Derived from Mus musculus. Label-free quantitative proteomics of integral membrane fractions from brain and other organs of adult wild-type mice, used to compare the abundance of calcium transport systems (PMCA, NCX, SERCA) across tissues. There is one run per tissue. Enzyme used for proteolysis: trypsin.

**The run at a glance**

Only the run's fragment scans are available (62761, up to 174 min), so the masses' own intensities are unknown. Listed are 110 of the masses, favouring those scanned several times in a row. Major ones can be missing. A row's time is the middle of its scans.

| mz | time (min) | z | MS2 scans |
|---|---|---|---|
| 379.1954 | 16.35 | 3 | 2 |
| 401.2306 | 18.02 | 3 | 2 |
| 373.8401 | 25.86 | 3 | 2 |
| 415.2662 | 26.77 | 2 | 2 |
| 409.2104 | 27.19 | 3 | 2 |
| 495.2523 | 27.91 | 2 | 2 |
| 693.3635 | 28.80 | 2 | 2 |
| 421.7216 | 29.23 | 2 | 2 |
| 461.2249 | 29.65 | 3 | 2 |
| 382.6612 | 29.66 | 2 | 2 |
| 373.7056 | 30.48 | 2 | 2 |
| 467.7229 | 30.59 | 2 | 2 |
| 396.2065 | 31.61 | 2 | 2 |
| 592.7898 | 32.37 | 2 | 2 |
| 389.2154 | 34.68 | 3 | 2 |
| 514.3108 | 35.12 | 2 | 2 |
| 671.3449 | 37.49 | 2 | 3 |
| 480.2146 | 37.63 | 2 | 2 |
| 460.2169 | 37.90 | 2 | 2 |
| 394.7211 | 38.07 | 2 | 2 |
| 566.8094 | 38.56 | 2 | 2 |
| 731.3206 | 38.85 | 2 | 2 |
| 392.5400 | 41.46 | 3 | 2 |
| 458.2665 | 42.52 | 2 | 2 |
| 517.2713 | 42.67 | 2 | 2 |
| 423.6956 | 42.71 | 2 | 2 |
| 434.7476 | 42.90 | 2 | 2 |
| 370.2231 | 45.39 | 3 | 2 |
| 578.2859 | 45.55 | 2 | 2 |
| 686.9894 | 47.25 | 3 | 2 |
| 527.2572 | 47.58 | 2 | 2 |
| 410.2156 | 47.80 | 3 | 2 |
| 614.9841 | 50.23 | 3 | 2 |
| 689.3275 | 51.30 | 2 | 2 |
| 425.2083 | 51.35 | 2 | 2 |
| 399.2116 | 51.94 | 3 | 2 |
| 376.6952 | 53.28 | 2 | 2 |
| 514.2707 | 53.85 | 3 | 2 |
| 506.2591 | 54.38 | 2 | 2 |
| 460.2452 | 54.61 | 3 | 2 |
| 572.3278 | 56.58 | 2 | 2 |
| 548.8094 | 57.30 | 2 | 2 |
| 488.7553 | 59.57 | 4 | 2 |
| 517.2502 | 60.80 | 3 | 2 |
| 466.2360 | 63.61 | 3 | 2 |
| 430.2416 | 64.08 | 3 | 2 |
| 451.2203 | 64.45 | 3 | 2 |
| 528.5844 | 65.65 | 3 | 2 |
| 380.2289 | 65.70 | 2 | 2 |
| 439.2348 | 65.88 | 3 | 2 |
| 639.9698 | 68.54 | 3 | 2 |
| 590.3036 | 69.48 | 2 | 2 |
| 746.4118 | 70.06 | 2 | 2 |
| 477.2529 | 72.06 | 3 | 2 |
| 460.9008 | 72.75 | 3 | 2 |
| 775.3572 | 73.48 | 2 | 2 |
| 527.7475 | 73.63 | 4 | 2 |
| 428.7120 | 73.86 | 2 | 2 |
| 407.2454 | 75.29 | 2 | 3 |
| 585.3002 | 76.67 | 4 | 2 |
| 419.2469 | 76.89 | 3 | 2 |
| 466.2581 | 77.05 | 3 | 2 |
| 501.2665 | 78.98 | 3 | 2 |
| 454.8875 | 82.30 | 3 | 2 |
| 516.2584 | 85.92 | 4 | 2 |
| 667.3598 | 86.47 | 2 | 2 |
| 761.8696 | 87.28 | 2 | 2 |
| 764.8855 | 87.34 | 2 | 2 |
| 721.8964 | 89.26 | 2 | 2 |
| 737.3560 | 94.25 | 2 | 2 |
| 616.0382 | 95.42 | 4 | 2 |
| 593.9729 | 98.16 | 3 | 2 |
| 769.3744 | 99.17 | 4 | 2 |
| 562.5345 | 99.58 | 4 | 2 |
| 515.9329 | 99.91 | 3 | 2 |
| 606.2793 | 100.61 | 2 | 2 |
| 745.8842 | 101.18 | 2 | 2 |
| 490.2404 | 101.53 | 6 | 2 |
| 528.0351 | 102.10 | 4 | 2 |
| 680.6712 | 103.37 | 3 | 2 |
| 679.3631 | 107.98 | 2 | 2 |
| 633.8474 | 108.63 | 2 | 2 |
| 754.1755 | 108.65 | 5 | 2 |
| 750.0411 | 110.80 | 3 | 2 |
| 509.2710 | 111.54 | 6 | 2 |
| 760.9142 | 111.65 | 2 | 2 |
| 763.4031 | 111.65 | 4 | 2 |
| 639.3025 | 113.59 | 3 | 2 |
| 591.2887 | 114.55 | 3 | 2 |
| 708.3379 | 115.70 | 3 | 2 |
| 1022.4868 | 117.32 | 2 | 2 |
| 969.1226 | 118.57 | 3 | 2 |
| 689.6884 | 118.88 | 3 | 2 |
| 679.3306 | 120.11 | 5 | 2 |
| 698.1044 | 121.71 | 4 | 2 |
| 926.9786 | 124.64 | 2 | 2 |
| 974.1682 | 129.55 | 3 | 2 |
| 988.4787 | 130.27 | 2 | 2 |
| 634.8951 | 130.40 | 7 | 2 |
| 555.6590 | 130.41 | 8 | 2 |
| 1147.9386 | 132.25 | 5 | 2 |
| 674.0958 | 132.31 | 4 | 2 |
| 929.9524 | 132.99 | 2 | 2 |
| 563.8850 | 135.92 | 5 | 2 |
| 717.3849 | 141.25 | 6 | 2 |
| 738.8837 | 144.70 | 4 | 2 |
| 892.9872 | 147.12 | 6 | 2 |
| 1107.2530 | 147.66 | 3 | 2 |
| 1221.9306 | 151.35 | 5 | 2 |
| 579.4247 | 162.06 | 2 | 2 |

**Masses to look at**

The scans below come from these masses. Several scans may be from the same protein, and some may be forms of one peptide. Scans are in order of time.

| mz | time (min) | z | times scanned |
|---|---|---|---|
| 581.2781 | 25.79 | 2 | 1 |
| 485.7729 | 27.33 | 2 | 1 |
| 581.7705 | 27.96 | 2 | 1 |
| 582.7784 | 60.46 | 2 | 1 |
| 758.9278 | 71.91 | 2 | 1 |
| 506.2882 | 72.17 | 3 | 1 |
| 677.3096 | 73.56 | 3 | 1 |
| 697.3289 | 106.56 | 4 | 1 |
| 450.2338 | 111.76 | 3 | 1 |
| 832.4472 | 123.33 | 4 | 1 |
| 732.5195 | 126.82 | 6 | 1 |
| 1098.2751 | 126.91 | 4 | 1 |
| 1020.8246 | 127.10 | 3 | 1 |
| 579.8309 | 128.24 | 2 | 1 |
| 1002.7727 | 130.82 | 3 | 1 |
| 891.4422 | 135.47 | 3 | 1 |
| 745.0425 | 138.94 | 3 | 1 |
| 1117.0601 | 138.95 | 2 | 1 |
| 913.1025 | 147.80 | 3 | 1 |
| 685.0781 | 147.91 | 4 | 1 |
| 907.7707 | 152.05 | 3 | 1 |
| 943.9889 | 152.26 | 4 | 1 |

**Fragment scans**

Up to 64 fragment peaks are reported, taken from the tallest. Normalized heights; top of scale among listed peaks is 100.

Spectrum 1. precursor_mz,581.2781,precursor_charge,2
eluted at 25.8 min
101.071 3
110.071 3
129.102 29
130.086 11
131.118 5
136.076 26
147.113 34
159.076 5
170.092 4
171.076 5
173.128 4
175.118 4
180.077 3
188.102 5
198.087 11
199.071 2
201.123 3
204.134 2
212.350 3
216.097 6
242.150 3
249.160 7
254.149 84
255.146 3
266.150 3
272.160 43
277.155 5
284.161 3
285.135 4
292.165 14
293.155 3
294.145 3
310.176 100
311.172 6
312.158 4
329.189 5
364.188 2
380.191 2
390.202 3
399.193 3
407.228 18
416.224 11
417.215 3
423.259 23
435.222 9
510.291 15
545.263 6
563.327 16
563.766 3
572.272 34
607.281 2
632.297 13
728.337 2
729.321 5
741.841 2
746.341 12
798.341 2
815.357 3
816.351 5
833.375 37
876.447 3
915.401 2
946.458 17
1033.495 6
Fragment assignments:
101.071: a1
175.118: y1
188.102: a2
198.087: b2-H2O
199.071: b2-NH3
216.097: b2
255.146: y2-NH3
311.172: b3-H2O
312.158: b3-NH3
329.189: y3
399.193: b4-NH3
416.224: y4
545.263: y5
572.272: parent-H2O++
632.297: y6
728.337: y7-H2O
729.321: y7-NH3
746.341: b7
815.357: b8-H2O
816.351: b8-NH3
833.375: b8
946.458: y9
1033.495: y10
Proposed peptides:
  QSISNSESGPR [very strong]
From: NADPH oxidase 2 (Cybb, Q61093)

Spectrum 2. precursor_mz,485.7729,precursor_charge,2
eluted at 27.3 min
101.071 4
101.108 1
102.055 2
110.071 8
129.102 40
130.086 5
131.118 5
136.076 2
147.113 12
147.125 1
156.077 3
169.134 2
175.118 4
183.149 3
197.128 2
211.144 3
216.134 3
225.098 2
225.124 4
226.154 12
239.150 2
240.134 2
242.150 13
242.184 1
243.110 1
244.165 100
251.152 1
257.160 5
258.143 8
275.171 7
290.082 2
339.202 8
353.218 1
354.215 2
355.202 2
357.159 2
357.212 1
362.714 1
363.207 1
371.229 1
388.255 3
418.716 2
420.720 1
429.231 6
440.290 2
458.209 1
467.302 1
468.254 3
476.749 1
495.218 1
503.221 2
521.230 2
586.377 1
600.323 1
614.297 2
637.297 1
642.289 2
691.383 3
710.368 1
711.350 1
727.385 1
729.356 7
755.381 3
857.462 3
Fragment assignments:
101.108: imm(K)
102.055: imm(E)
129.102: y1-H2O
130.086: y1-NH3
147.113: y1
169.134: internal PV-CO
197.128: internal PV
226.154: y2-H2O
240.134: internal KE-H2O
242.184: b2
244.165: y2
258.143: internal KE
290.082: internal EC(+57.02)
353.218: b3-H2O
357.159: internal C(+57.02)PV
371.229: b3
420.720: y7-NH3++
429.231: y7++
440.290: y4
600.323: y5
710.368: b6-NH3
711.350: y6-H2O
727.385: b6
729.356: y6
857.462: y7
Proposed peptides:
  IKEC(+57.02)PVPK [very strong]
From: NADPH oxidase 2 (Cybb, Q61093)

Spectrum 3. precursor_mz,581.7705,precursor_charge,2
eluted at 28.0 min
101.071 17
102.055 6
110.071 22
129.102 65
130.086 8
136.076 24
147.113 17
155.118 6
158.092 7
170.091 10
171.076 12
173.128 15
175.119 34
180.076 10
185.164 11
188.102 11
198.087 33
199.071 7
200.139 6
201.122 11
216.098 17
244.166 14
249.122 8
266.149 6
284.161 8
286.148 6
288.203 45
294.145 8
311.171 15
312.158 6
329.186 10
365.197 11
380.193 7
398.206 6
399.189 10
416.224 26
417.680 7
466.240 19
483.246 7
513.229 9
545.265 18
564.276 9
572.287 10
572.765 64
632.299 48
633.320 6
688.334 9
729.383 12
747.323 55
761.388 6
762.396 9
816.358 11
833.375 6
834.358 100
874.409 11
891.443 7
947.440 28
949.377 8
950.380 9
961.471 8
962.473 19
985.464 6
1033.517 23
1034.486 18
Compared with scan 1, this peptide measures about 0.98 Da heavier. Recurring here: scan 1's b2, y1, y4, y5 and y6. Moved by the same mass: that scan's b7 to 747.323, b8 to 834.358, y9 to 947.440, y10 to 1034.486.
Fragment assignments:
101.071: a1
102.055: imm(E)
158.092: y1-NH3
173.128: internal SI-CO
175.119: y1
188.102: a2
198.087: b2-H2O
199.071: b2-NH3
201.122: internal SI
216.098: b2
311.171: b3-H2O
312.158: b3-NH3
329.186: b3
398.206: b4-H2O
399.189: b4-NH3
416.224: y4
417.680: y8++
513.229: b5-H2O
545.265: y5
572.765: parent-H2O++
632.299: y6
747.323: b7
816.358: y8-H2O
834.358: b8
947.440: y9
1034.486: y10
Proposed peptides:
  QSISN(+0.98)SESGPR [very strong]
From: NADPH oxidase 2 (Cybb, Q61093)

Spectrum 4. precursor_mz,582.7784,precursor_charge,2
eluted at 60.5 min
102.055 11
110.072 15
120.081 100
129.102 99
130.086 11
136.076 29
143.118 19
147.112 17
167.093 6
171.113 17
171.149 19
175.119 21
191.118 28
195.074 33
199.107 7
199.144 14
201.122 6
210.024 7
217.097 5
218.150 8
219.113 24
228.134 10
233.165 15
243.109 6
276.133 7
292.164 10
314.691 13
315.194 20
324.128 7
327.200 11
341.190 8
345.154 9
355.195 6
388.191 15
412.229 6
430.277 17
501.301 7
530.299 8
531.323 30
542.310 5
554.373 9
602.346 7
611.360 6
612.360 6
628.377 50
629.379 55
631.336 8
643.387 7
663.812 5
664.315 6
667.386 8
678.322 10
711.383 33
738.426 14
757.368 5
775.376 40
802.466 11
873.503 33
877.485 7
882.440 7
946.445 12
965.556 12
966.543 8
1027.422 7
Fragment assignments:
120.081: imm(F)
129.102: y1-H2O
130.086: y1-NH3
147.112: y1
191.118: a2
219.113: b2
243.109: internal AGN
276.133: b3
388.191: y6++
678.322: y5
711.383: y6-CH4SO
757.368: y6-H2O
775.376: y6
882.440: y8-CH4SO
946.445: y8
Proposed peptides:
  FAGNPPM(+15.99)TWK [very strong]
From: NADPH oxidase 2 (Cybb, Q61093)

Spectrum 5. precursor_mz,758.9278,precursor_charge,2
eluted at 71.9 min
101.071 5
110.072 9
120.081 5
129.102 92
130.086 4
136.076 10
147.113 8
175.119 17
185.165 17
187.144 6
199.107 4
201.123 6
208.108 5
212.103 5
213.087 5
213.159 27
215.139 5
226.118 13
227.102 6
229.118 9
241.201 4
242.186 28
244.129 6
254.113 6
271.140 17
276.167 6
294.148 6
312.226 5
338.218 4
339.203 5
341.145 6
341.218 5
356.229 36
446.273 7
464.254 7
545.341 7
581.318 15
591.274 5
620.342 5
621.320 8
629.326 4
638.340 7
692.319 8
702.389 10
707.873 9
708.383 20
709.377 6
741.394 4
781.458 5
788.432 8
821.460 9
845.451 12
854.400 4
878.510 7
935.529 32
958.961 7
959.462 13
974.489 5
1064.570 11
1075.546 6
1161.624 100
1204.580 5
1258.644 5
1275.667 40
Fragment assignments:
136.076: imm(Y)
175.119: y1
199.107: internal PE-CO
201.123: internal VT
212.103: internal NP
227.102: internal PE
242.186: b2
276.167: y2
338.218: b3-H2O
339.203: b3-NH3
341.145: internal NPE
356.229: b3
446.273: y4
545.341: y5
581.318: y11++
629.326: y12-H2O++
638.340: y12++
702.389: y13++
878.510: y8
935.529: y9
1064.570: y10
1161.624: y11
1258.644: y12-NH3
1275.667: y12
Proposed peptides:
  IKNPEGGLYVAVTR [very strong]
From: NADPH oxidase 2 (Cybb, Q61093)
Probably mixed in: VLVETEGPAGVAVM(+15.99)K (2+, m/z 758.41): y1 147.113, b2 213.159, y2 294.148, b3 312.226, y4 464.254, y6 620.342, y8 788.432, y9 845.451, y11 1075.546

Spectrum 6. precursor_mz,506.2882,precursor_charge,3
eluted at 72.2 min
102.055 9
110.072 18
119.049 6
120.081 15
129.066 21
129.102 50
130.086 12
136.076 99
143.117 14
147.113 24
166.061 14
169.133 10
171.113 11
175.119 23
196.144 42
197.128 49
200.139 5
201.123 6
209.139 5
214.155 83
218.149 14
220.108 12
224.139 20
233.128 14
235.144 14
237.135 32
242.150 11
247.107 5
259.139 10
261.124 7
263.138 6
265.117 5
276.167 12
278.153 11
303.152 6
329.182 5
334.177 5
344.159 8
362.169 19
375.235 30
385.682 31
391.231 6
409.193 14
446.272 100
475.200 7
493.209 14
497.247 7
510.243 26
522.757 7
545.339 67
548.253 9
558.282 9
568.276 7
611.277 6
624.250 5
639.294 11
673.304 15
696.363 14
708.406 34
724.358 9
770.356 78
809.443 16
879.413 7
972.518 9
Same neutral mass as scan 5, in a different charge state and at about the same time. Shared peaks include scan 5's y1, y2, y4 and y5.
Fragment assignments:
102.055: imm(E)
136.076: imm(Y)
175.119: y1
259.139: y2-NH3
276.167: y2
334.177: internal GLY
375.235: y3
446.272: y4
545.339: y5
696.363: b7
708.406: y6
972.518: b9
Proposed peptides:
  IKNPEGGLYVAVTR [very strong]
From: NADPH oxidase 2 (Cybb, Q61093)
Probably mixed in: QIPYTMMK (2+, m/z 506.25): y1 147.113, b2 242.150, y2 278.153, y3 409.193, y4 510.243, y5 673.304, y6 770.356

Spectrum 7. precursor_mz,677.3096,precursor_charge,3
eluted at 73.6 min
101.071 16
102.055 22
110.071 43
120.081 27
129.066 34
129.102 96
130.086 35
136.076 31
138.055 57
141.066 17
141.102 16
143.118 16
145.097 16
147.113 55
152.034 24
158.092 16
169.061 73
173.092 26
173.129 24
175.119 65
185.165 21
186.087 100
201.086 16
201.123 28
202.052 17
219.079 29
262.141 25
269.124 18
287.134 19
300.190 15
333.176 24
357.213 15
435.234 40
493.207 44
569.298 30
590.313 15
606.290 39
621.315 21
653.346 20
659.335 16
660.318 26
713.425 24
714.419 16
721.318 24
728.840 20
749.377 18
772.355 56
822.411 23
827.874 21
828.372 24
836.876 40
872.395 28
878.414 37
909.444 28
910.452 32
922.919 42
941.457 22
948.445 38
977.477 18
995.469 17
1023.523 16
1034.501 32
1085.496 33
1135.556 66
Fragment assignments:
101.071: imm(Q)
102.055: imm(E)
110.071: imm(H)
129.102: y1-H2O
130.086: y1-NH3
145.097: internal TA-CO
147.113: y1
158.092: a2
169.061: b2-NH3
173.092: internal TA
173.129: internal SL-CO
186.087: b2
201.086: internal AE
201.123: internal SL
262.141: y2
269.124: b3-H2O
287.134: b3
333.176: y3
493.207: y4
606.290: y5
721.318: y6
728.840: y12++
772.355: y13++
827.874: y14-H2O++
828.372: y14-H2O++ 13C
836.876: y14++
872.395: y15++
922.919: y16++
948.445: y8
1085.496: y9
Proposed peptides:
  GQTAESLEEHNLDIC(+57.02)ADK [very strong]
From: NADPH oxidase 2 (Cybb, Q61093)

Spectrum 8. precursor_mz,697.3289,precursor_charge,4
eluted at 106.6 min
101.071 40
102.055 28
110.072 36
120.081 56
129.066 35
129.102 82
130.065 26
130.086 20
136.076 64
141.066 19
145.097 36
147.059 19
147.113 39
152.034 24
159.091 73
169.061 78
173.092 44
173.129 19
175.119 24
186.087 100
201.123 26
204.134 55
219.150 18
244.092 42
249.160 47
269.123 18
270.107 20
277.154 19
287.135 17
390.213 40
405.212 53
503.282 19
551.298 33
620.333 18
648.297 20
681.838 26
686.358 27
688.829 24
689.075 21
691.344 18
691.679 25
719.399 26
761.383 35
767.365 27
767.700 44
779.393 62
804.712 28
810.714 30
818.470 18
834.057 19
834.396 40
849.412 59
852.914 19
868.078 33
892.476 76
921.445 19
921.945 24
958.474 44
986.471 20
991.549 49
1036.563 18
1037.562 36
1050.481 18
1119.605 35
Against scan 7, this peptide measures about 756.38 Da heavier. Shared peaks include that scan's b2, b3 and y1.
Fragment assignments:
101.071: imm(Q)
102.055: imm(E)
110.072: imm(H)
129.102: y1-H2O
130.086: y1-NH3
147.113: y1
159.091: imm(W)
169.061: b2-NH3
186.087: b2
204.134: y2
269.123: b3-H2O
270.107: b3-NH3
287.135: b3
390.213: y3
648.297: y5
681.838: y11++
761.383: y6
767.365: y19+++
767.700: y19+++ 13C
834.057: y21+++
834.396: y21+++ 13C
852.914: y14++
921.445: y15++
921.945: y15++ 13C
1050.481: y17++
Proposed peptides:
  GQTAESLEEHNLDIC(+71.04)ADKIEEWGK [moderate]
From: NADPH oxidase 2 (Cybb, Q61093), if the peptide is right

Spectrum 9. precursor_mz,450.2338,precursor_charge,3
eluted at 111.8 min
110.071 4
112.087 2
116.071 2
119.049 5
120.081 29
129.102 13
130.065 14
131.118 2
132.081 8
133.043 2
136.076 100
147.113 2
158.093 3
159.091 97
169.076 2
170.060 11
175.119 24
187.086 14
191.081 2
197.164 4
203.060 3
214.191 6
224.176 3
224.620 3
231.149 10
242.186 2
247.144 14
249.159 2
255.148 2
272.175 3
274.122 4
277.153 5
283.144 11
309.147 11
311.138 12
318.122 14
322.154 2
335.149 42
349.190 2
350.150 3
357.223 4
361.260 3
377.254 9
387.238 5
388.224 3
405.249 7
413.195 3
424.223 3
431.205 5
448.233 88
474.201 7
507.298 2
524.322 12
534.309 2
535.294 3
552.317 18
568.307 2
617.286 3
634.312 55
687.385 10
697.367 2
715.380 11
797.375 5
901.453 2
Fragment assignments:
112.087: imm(R-NH3)
120.081: imm(F)
133.043: imm(C(cam))
136.076: imm(Y)
158.093: y1-NH3
159.091: imm(W)
175.119: y1
214.191: a2
224.176: b2-H2O
224.620: y3++
242.186: b2
249.159: internal IY-CO
274.122: internal LC(+57.02)
277.153: internal IY
283.144: internal YF-CO
309.147: y4-NH3++
311.138: internal YF
318.122: y2-NH3
322.154: internal YW-CO
335.149: y2
349.190: b5-H2O++
350.150: internal YW
377.254: a3
387.238: b3-H2O
388.224: b3-NH3
405.249: b3
424.223: internal IYF
431.205: y3-NH3
448.233: y3
474.201: internal YFY
524.322: a4
534.309: b4-H2O
535.294: b4-NH3
552.317: b4
617.286: y4-NH3
634.312: y4
687.385: a5
697.367: b5-H2O
715.380: b5
797.375: y5
901.453: b6
Proposed peptides:
  KIYFYWLC(+57.02)R [strong]
  KIYFYWIC(+57.02)R [very weak]
The I/L forms fit the peaks equally well.
From: NADPH oxidase 2 (Cybb, Q61093) (or a close relative)

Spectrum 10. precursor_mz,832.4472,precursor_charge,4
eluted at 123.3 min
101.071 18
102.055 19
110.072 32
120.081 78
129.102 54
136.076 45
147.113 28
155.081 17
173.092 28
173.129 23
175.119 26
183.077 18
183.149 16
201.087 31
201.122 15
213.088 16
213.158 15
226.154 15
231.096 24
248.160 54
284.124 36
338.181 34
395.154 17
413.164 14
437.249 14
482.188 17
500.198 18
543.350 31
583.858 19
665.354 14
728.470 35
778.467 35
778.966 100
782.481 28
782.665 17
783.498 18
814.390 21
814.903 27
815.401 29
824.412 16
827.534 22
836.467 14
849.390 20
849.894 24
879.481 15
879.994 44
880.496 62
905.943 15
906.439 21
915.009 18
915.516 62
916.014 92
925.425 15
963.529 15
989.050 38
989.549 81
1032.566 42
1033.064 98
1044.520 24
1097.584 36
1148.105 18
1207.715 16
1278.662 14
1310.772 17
Fragment assignments:
101.071: imm(Q)
102.055: imm(E)
110.072: imm(H)
120.081: imm(F)
129.102: y1-H2O
136.076: imm(Y)
147.113: y1
173.129: a2
201.122: b2
338.181: b3
437.249: b4
543.350: y5
583.858: y11++
665.354: b6
728.470: y7
814.903: b14++
815.401: b14++ 13C
827.534: y8
1044.520: b9-H2O
1310.772: y13
Proposed peptides:
  SIHVDIYSFPKDPEIQFSGPLEVGKPVTVK [strong]
From: Vascular cell adhesion protein 1 (Vcam1, P29533)

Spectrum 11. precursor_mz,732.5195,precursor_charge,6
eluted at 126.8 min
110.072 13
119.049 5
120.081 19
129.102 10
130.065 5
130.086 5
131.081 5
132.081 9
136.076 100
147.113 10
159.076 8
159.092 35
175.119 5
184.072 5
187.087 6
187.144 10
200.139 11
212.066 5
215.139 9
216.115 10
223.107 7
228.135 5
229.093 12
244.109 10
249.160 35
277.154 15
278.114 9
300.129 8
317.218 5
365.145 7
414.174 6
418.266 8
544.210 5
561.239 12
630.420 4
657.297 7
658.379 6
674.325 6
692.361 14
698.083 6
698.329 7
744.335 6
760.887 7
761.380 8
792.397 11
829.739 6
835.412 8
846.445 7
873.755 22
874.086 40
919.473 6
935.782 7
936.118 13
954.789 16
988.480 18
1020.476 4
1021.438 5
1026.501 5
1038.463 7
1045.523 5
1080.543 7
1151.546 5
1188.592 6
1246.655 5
Fragment assignments:
110.072: imm(H)
120.081: imm(F)
129.102: y1-H2O
130.086: y1-NH3
131.081: internal TG-CO
136.076: imm(Y)
147.113: y1
159.076: internal TG
159.092: imm(W)
187.144: internal LT-CO
200.139: internal NI-CO
212.066: b2-NH3
215.139: internal LT
216.115: internal GW-CO
228.135: internal NI
229.093: b2
244.109: internal GW
249.160: internal IY-CO
277.154: internal IY
278.114: internal YN
300.129: b3
317.218: y3
365.145: internal SYN
414.174: b4
418.266: y4
544.210: b5-NH3
561.239: b5
630.420: y6
657.297: b6-NH3
674.325: b6
692.361: y12++
744.335: b7-NH3
760.887: y13++
792.397: y21+++
835.412: y22+++
873.755: y23+++
874.086: y23+++ 13C
919.473: y16++
935.782: y24+++
936.118: y24+++ 13C
954.789: y25+++
988.480: y26+++
1021.438: b9-NH3
1038.463: b9
1080.543: y19++
1151.546: b10
1246.655: y11
Proposed peptides:
  NNANFLSYNIYLTGWDESQANHFAVHHDEEKDVITGLK [very strong]
From: NADPH oxidase 2 (Cybb, Q61093)

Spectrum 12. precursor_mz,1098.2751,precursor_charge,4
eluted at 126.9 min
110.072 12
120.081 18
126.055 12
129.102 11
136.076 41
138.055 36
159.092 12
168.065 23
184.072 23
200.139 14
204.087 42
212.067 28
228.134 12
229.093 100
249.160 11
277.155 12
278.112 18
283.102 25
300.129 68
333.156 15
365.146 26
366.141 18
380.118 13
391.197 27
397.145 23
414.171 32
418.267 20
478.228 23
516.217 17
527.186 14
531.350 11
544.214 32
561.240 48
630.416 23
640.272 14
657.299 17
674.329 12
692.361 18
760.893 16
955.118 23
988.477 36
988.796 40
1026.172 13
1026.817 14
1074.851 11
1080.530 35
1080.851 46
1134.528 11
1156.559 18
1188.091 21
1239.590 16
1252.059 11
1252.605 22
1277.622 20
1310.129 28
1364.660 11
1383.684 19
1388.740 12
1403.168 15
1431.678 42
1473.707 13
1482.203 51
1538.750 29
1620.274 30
Same neutral mass as scan 11, at another charge and at about the same time. Shared peaks include scan 11's b5, b6, y4, y6, y12++, y13++, y19++ and y26+++.
Fragment assignments:
110.072: imm(H)
120.081: imm(F)
129.102: y1-H2O
136.076: imm(Y)
159.092: imm(W)
200.139: internal NI-CO
212.067: b2-NH3
228.134: internal NI
229.093: b2
249.160: internal IY-CO
277.155: internal IY
278.112: internal YN
283.102: b3-NH3
300.129: b3
333.156: internal ANF
365.146: internal SYN
391.197: internal YNI
397.145: b4-NH3
414.171: b4
418.267: y4
478.228: internal LSYN
531.350: y5
544.214: b5-NH3
561.240: b5
630.416: y6
657.299: b6-NH3
674.329: b6
692.361: y12++
760.893: y13++
988.477: y26+++
1026.172: y27+++
1080.530: y19++
1134.528: b10-NH3
1188.091: y21++
1239.590: y32+++
1252.605: y22++
1310.129: y23++
1403.168: y24++
1431.678: y25++
1473.707: y26-NH3++
1482.203: y26++
1538.750: y27++
1620.274: y28++
Proposed peptides:
  NNANFLSYNIYLTGWDESQANHFAVHHDEEKDVITGLK [very strong]
From: NADPH oxidase 2 (Cybb, Q61093)

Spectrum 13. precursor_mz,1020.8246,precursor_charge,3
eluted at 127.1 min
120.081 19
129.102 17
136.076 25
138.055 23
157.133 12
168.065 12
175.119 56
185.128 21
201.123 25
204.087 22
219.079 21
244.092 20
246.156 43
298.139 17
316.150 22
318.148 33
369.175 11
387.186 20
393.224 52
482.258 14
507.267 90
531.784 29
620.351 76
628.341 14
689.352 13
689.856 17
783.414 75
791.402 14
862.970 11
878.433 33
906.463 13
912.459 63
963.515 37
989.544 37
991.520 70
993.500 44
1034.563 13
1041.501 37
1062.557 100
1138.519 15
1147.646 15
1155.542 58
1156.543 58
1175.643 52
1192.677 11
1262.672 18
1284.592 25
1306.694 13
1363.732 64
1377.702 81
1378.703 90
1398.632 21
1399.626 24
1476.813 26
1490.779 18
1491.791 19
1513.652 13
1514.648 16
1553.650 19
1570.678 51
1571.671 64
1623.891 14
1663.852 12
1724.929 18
Fragment assignments:
120.081: imm(F)
129.102: a2
136.076: imm(Y)
157.133: internal IA-CO
175.119: y1
185.128: internal IA
201.123: internal IS
244.092: internal NE
246.156: y2
298.139: internal ISD-H2O
316.150: internal ISD
387.186: internal ALSD
393.224: y3
507.267: y4
531.784: b10++
620.351: y5
628.341: b6
689.352: b13++
689.856: b13++ 13C
783.414: y6
791.402: b7
878.433: b8
912.459: y7
991.520: b9
1034.563: a10
1041.501: y8
1062.557: b10
1138.519: y9-NH3
1147.646: a11
1155.542: y9
1156.543: y9 13C
1175.643: b11
1262.672: b12
1284.592: y10
1377.702: b13
1378.703: b13 13C
1398.632: y11
1399.626: y11 13C
1490.779: b14
1491.791: b14 13C
1513.652: y12
1514.648: y12 13C
1553.650: y13-NH3
1570.678: y13
1571.671: y13 13C
Proposed peptides:
  VGISDRYSIALSDIGDNENEEYLNFAR [very strong]
From: NADPH oxidase 2 (Cybb, Q61093)

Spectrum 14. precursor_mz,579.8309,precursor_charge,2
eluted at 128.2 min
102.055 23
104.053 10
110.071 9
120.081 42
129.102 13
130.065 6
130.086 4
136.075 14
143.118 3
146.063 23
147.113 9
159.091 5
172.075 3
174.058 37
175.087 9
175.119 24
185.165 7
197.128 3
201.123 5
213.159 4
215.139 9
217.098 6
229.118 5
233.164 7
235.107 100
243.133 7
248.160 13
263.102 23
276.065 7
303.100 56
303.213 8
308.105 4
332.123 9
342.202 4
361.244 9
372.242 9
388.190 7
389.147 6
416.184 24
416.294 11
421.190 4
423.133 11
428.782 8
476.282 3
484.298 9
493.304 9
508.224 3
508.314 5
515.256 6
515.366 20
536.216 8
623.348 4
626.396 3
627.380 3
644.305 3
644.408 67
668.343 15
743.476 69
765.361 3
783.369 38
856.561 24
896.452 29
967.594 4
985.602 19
Fragment assignments:
102.055: imm(E)
104.053: imm(M)
146.063: a1
174.058: b1
175.119: y1
185.165: internal LV-CO
201.123: internal VE-CO
213.159: internal LV
215.139: internal EL-CO
229.118: internal VE
243.133: internal EL
303.100: b2
303.213: y2
342.202: internal ELV
372.242: y6++
388.190: a3
416.184: b3
416.294: y3
428.782: y7++
484.298: y8-H2O++
493.304: y8++
515.256: b4
515.366: y4
626.396: y5-H2O
627.380: y5-NH3
644.408: y5
743.476: y6
856.561: y7
967.594: y8-H2O
985.602: y8
Proposed peptides:
  (+42.01)-MELVEVLKR [very strong]
From: NADH dehydrogenase [ubiquinone] 1 alpha subcomplex subunit 12 (Ndufa12, Q7TMF3)
Probably mixed in: DFIDC(+57.02)FLTK (2+, m/z 579.78): y1 147.113, y2 248.160, b2 263.102, y3 361.244, y4 508.314, y5 668.343, y6 783.369, y7 896.452

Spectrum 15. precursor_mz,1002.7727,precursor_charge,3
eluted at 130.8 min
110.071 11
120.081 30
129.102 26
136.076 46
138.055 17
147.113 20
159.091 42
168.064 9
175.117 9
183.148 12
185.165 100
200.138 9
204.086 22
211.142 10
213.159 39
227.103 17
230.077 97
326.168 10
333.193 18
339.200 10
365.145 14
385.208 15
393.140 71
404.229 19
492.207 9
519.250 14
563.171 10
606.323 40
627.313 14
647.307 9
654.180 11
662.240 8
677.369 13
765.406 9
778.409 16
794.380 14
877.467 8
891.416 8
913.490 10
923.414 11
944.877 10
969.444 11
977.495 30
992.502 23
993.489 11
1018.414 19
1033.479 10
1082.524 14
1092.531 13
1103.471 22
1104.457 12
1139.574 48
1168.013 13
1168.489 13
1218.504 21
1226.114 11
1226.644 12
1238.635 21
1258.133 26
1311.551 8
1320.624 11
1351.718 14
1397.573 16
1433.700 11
Fragment assignments: nothing assigned
Proposed peptides: unassigned

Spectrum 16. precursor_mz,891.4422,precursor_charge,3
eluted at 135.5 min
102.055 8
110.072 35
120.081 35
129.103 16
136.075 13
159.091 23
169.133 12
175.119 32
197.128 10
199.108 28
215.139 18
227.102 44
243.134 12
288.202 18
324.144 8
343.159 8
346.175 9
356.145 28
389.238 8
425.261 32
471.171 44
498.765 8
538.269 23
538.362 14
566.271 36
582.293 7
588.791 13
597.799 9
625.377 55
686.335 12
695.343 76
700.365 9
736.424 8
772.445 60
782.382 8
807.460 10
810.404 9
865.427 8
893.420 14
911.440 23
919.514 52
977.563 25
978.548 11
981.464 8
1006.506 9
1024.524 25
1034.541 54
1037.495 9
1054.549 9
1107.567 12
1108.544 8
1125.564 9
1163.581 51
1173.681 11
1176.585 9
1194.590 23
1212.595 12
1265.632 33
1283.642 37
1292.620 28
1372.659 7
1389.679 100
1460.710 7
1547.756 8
Fragment assignments:
102.055: imm(E)
110.072: imm(H)
120.081: imm(F)
159.091: imm(W)
175.119: y1
199.108: internal PE-CO
215.139: a2
227.102: internal PE
243.134: b2
288.202: y2
324.144: internal WH
346.175: internal PFT
356.145: internal PEE
425.261: y3
471.171: internal PEED
566.271: b4
582.293: y9++
597.799: b10-H2O++
625.377: y5
686.335: y11-H2O++
695.343: y11++
772.445: y6
911.440: b7
919.514: y7
1006.506: b8-H2O
1024.524: b8
1034.541: y8
1107.567: b9-H2O
1125.564: b9
1163.581: y9
1194.590: b10-H2O
1212.595: b10
1265.632: b11-H2O
1283.642: b11
1292.620: y10
1372.659: y11-NH3
1389.679: y11
1460.710: y12
1547.756: y13
Proposed peptides:
  LEWHPFTLTSAPEEDFFSIHIR [very strong]
From: NADPH oxidase 2 (Cybb, Q61093)

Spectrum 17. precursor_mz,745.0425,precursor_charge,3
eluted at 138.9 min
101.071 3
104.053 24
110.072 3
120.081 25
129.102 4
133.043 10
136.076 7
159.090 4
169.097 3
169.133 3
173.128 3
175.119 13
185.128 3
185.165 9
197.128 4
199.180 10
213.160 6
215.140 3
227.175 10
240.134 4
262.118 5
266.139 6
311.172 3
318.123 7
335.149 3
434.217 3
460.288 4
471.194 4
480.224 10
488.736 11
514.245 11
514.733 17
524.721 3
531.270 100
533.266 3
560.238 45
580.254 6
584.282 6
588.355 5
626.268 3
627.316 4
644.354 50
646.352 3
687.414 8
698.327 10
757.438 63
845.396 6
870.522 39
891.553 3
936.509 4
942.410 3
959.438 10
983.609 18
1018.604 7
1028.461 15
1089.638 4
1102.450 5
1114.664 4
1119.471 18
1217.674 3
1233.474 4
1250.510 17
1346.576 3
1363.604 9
Fragment assignments:
104.053: imm(M)
120.081: imm(F)
133.043: imm(C(cam))
169.097: b2
169.133: internal PV-CO
175.119: y1
197.128: internal PV
199.180: internal LI-CO
227.175: internal LI
240.134: b3
262.118: internal NF
266.139: y4++
311.172: b4
318.123: y2-NH3
335.149: y2
434.217: y3
514.245: y4-NH3
531.270: y4
584.282: b6
644.354: y5
698.327: b7
757.438: y6
845.396: b8
870.522: y7
942.410: b9-NH3
959.438: b9
983.609: y8
1102.450: b10-NH3
1119.471: b10
1233.474: b11-NH3
1250.510: b11
1346.576: b12-NH3
1363.604: b12
Proposed peptides:
  APAAC(+57.02)LNFNC(+57.02)MLILLPVC(+57.02)R [very strong]
From: NADPH oxidase 2 (Cybb, Q61093)
Probably mixed in: LVSITDPYQQAFLAVQATLR (3+, m/z 745.41): b2 213.160, y4 460.288, y6 687.414, y9 1018.604, y10 1089.638

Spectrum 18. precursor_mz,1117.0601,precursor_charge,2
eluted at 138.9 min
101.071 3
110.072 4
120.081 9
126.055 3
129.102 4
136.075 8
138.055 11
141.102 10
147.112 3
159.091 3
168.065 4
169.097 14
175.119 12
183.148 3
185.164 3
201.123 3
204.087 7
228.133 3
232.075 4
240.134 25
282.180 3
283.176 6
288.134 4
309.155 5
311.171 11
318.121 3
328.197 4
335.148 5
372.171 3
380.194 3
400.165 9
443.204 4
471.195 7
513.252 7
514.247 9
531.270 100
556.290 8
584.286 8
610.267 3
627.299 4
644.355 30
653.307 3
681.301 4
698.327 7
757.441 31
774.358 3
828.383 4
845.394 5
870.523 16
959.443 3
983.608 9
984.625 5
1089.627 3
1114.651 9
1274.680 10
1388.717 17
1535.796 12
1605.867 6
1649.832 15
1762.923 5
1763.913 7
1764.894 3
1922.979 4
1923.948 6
Same neutral mass as scan 17, in a different charge state and at about the same time. Shared peaks include that scan's b9, y1, y2, y4, y5, y6, y7 and y8.
Fragment assignments:
120.081: imm(F)
141.102: a2
169.097: b2
175.119: y1
228.133: internal LN
232.075: internal AC(+57.02)
240.134: b3
283.176: a4
311.171: b4
318.121: y2-NH3
335.148: y2
400.165: internal PAAC(+57.02)
443.204: a5
471.195: b5
513.252: internal PAAC(+57.02)L
514.247: y4-NH3
531.270: y4
556.290: a6
584.286: b6
644.355: y5
681.301: b7-NH3
698.327: b7
757.441: y6
845.394: b8
870.523: y7
959.443: b9
983.608: y8
1114.651: y9
1274.680: y10
1388.717: y11
1535.796: y12
1649.832: y13
1762.923: y14
1763.913: y14 13C
Proposed peptides:
  APAAC(+57.02)LNFNC(+57.02)MLILLPVC(+57.02)R [very strong]
From: NADPH oxidase 2 (Cybb, Q61093)

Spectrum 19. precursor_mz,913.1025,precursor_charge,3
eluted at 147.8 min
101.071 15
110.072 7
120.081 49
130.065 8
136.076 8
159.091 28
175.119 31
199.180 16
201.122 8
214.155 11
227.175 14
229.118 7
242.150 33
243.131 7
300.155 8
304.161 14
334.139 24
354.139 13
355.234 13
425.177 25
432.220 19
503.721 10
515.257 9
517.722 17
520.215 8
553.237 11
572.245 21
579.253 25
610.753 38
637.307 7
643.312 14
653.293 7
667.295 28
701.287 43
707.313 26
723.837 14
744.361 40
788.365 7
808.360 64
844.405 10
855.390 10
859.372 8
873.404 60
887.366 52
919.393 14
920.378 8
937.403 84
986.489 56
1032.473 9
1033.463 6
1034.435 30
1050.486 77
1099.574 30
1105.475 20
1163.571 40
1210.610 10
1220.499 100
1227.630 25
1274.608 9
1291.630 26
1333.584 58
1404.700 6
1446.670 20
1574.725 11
Fragment assignments:
101.071: imm(Q)
110.072: imm(H)
120.081: imm(F)
159.091: imm(W)
175.119: y1
199.180: internal LL-CO
201.122: internal DL-CO
214.155: internal LQ-CO
227.175: internal LL
229.118: internal DL
242.150: internal LQ
243.131: internal LE
300.155: internal ADL
304.161: y2
334.139: internal FAD
354.139: b3
355.234: internal LLQ
425.177: b4
432.220: y3
515.257: y4-CH4SO
517.722: b8++
520.215: internal WFAD
553.237: b9++
572.245: b5
579.253: y4
610.753: b10++
637.307: y10-H2O++
643.312: y5-CH4SO
667.295: b11++
701.287: b6
707.313: y5
723.837: b12++
744.361: y6-CH4SO
808.360: y6
844.405: b14++
859.372: a7
873.404: y7-CH4SO
887.366: b7
919.393: y7-H2O
920.378: y7-NH3
937.403: y7
986.489: y8-CH4SO
1032.473: y8-H2O
1033.463: y8-NH3
1034.435: b8
1050.486: y8
1099.574: y9-CH4SO
1105.475: b9
1163.571: y9
1220.499: b10
1227.630: y10-CH4SO
1274.608: y10-NH3
1291.630: y10
1333.584: b11
1404.700: y11
1446.670: b12
1574.725: b13
Proposed peptides:
  DTHAFEWFADLLQLLETQM(+15.99)QER [very strong]
From: NADPH oxidase 2 (Cybb, Q61093)

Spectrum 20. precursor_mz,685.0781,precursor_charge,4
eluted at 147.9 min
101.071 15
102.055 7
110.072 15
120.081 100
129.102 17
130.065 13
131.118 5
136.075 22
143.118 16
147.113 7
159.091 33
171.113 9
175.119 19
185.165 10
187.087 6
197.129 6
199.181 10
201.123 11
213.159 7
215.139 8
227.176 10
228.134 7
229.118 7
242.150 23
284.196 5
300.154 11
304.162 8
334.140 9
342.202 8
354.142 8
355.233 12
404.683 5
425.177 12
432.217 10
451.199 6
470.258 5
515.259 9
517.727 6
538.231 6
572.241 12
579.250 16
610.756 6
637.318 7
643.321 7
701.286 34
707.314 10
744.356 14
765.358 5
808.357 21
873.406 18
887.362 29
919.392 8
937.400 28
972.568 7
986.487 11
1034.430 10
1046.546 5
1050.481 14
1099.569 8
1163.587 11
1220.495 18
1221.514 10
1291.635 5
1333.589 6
Same neutral mass as scan 19, at another charge and at about the same time. Shared peaks include scan 19's y3, y4, y5, y6, y7, y8, y9 and y10.
Fragment assignments:
101.071: imm(Q)
102.055: imm(E)
110.072: imm(H)
120.081: imm(F)
159.091: imm(W)
175.119: y1
199.181: internal LL-CO
201.123: internal DL-CO
227.176: internal LL
229.118: internal DL
242.150: internal LQ
300.154: internal ADL
304.162: y2
334.140: internal FAD
342.202: internal DLL
354.142: b3
355.233: internal LLQ
404.683: y6++
425.177: b4
432.217: y3
470.258: internal DLLQ
515.259: y4-CH4SO
517.727: b8++
572.241: b5
579.250: y4
610.756: b10++
637.318: y10-H2O++
701.286: b6
707.314: y5
744.356: y6-CH4SO
808.357: y6
873.406: y7-CH4SO
887.362: b7
919.392: y7-H2O
937.400: y7
986.487: y8-CH4SO
1034.430: b8
1050.481: y8
1099.569: y9-CH4SO
1163.587: y9
1220.495: b10
1291.635: y10
1333.589: b11
Proposed peptides:
  DTHAFEWFADLLQLLETQM(+15.99)QER [very strong]
From: NADPH oxidase 2 (Cybb, Q61093)

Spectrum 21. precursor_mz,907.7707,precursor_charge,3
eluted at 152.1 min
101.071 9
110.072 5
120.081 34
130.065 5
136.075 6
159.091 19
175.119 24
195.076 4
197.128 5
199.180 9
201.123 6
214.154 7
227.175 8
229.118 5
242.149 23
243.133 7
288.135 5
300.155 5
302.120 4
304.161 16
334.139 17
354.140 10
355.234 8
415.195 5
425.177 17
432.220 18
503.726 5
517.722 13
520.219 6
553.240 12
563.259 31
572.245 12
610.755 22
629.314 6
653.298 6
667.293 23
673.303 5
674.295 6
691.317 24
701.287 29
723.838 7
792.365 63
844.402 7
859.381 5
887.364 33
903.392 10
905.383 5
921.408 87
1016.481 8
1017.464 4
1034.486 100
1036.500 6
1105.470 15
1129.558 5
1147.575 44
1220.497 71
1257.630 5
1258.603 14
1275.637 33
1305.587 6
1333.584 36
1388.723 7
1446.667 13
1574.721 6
Against scan 20, this peptide measures about 15.99 Da lighter. Recurring here: scan 20's b7, b8++, b10, b10++, b11, y1, y2 and y3. Shifted by that mass: scan 20's y4 to 563.259, y5 to 691.317, y6 to 792.365, y7 to 921.408, y8 to 1034.486.
Fragment assignments:
101.071: imm(Q)
110.072: imm(H)
120.081: imm(F)
159.091: imm(W)
175.119: y1
199.180: internal LL-CO
201.123: internal DL-CO
214.154: internal LQ-CO
227.175: internal LL
229.118: internal DL
242.149: internal LQ
243.133: internal LE
300.155: internal ADL
304.161: y2
334.139: internal FAD
354.140: b3
355.234: internal LLQ
415.195: y3-NH3
425.177: b4
432.220: y3
517.722: b8++
520.219: internal WFAD
553.240: b9++
563.259: y4
572.245: b5
610.755: b10++
629.314: y10-H2O++
667.293: b11++
673.303: y5-H2O
674.295: y5-NH3
691.317: y5
701.287: b6
723.838: b12++
792.365: y6
844.402: b14++
887.364: b7
903.392: y7-H2O
921.408: y7
1016.481: y8-H2O
1017.464: y8-NH3
1034.486: y8
1105.470: b9
1129.558: y9-H2O
1147.575: y9
1220.497: b10
1257.630: y10-H2O
1258.603: y10-NH3
1275.637: y10
1305.587: a11
1333.584: b11
1388.723: y11
1446.667: b12
1574.721: b13
Proposed peptides:
  DTHAFEWFADLLQLLETQMQER [very strong]
From: NADPH oxidase 2 (Cybb, Q61093)

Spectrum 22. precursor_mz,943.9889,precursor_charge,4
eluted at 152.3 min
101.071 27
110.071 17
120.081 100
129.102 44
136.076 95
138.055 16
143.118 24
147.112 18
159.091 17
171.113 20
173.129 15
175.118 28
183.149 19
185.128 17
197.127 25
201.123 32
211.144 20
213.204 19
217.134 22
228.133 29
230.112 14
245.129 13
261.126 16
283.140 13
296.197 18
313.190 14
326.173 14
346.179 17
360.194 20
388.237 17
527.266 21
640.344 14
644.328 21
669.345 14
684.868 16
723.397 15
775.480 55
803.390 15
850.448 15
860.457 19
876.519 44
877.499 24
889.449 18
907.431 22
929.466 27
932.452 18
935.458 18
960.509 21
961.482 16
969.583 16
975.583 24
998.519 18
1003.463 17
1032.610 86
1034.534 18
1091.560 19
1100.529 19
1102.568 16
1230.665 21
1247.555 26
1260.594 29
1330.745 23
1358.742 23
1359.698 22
Fragment assignments:
120.081: imm(F)
129.102: y1-H2O
136.076: imm(Y)
147.112: y1
185.128: b2
228.133: internal VGA
230.112: internal GTA
346.179: internal VVM(+15.99)
360.194: internal VM(+15.99)L
388.237: y7++
775.480: y7
876.519: y8
929.466: b10
975.583: y9
1032.610: y10
1260.594: b13
Proposed peptides:
  IAVDGPFGTASEDVFSYEVVM(+15.99)LVGAGIGVTPFASILK [weak]
From: NADPH oxidase 2 (Cybb, Q61093), if the peptide is right

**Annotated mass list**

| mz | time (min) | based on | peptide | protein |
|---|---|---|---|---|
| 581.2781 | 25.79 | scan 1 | QSISNSESGPR | Cybb |
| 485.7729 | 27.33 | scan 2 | IKEC(+57.02)PVPK | Cybb |
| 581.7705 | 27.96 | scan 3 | QSISN(+0.98)SESGPR | Cybb |
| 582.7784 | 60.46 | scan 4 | FAGNPPM(+15.99)TWK | Cybb |
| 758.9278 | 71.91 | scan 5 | IKNPEGGLYVAVTR | Cybb |
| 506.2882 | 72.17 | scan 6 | IKNPEGGLYVAVTR | Cybb |
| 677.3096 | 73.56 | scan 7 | GQTAESLEEHNLDIC(+57.02)ADK | Cybb |
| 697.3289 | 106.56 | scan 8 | GQTAESLEEHNLDIC(+71.04)ADKIEEWGK (uncertain) | Cybb, if the peptide is right |
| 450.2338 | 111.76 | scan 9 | KIYFYWLC(+57.02)R | Cybb (or a close relative) |
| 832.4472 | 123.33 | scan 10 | SIHVDIYSFPKDPEIQFSGPLEVGKPVTVK | Vcam1 |
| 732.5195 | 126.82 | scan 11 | NNANFLSYNIYLTGWDESQANHFAVHHDEEKDVITGLK | Cybb |
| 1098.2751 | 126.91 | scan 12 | NNANFLSYNIYLTGWDESQANHFAVHHDEEKDVITGLK | Cybb |
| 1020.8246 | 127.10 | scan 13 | VGISDRYSIALSDIGDNENEEYLNFAR | Cybb |
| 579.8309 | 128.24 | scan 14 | (+42.01)-MELVEVLKR | Ndufa12 |
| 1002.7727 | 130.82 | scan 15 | no label | - |
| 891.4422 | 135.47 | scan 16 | LEWHPFTLTSAPEEDFFSIHIR | Cybb |
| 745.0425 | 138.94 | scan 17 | APAAC(+57.02)LNFNC(+57.02)MLILLPVC(+57.02)R | Cybb |
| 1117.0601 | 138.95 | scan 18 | APAAC(+57.02)LNFNC(+57.02)MLILLPVC(+57.02)R | Cybb |
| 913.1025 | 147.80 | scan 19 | DTHAFEWFADLLQLLETQM(+15.99)QER | Cybb |
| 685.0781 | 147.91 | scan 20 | DTHAFEWFADLLQLLETQM(+15.99)QER | Cybb |
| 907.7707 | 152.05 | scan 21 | DTHAFEWFADLLQLLETQMQER | Cybb |
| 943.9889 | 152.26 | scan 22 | IAVDGPFGTASEDVFSYEVVM(+15.99)LVGAGIGVTPFASILK (uncertain) | Cybb, if the peptide is right |

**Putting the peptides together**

- Scans 1, 2, 3, 4, 5, 6, 7, 9, 11, 12, 13, 16, 17, 18, 19, 20 and 21: 11 peptides of NADPH oxidase 2 (Cybb, Q61093). These scans cover residues 55-73, 131-157, 160-173, 230-247, 254-271, 335-356, 438-506 and 549-559 of its 570 residues. 1 of the peptides could also come from a close relative. Scans 8 and 22 may belong here too.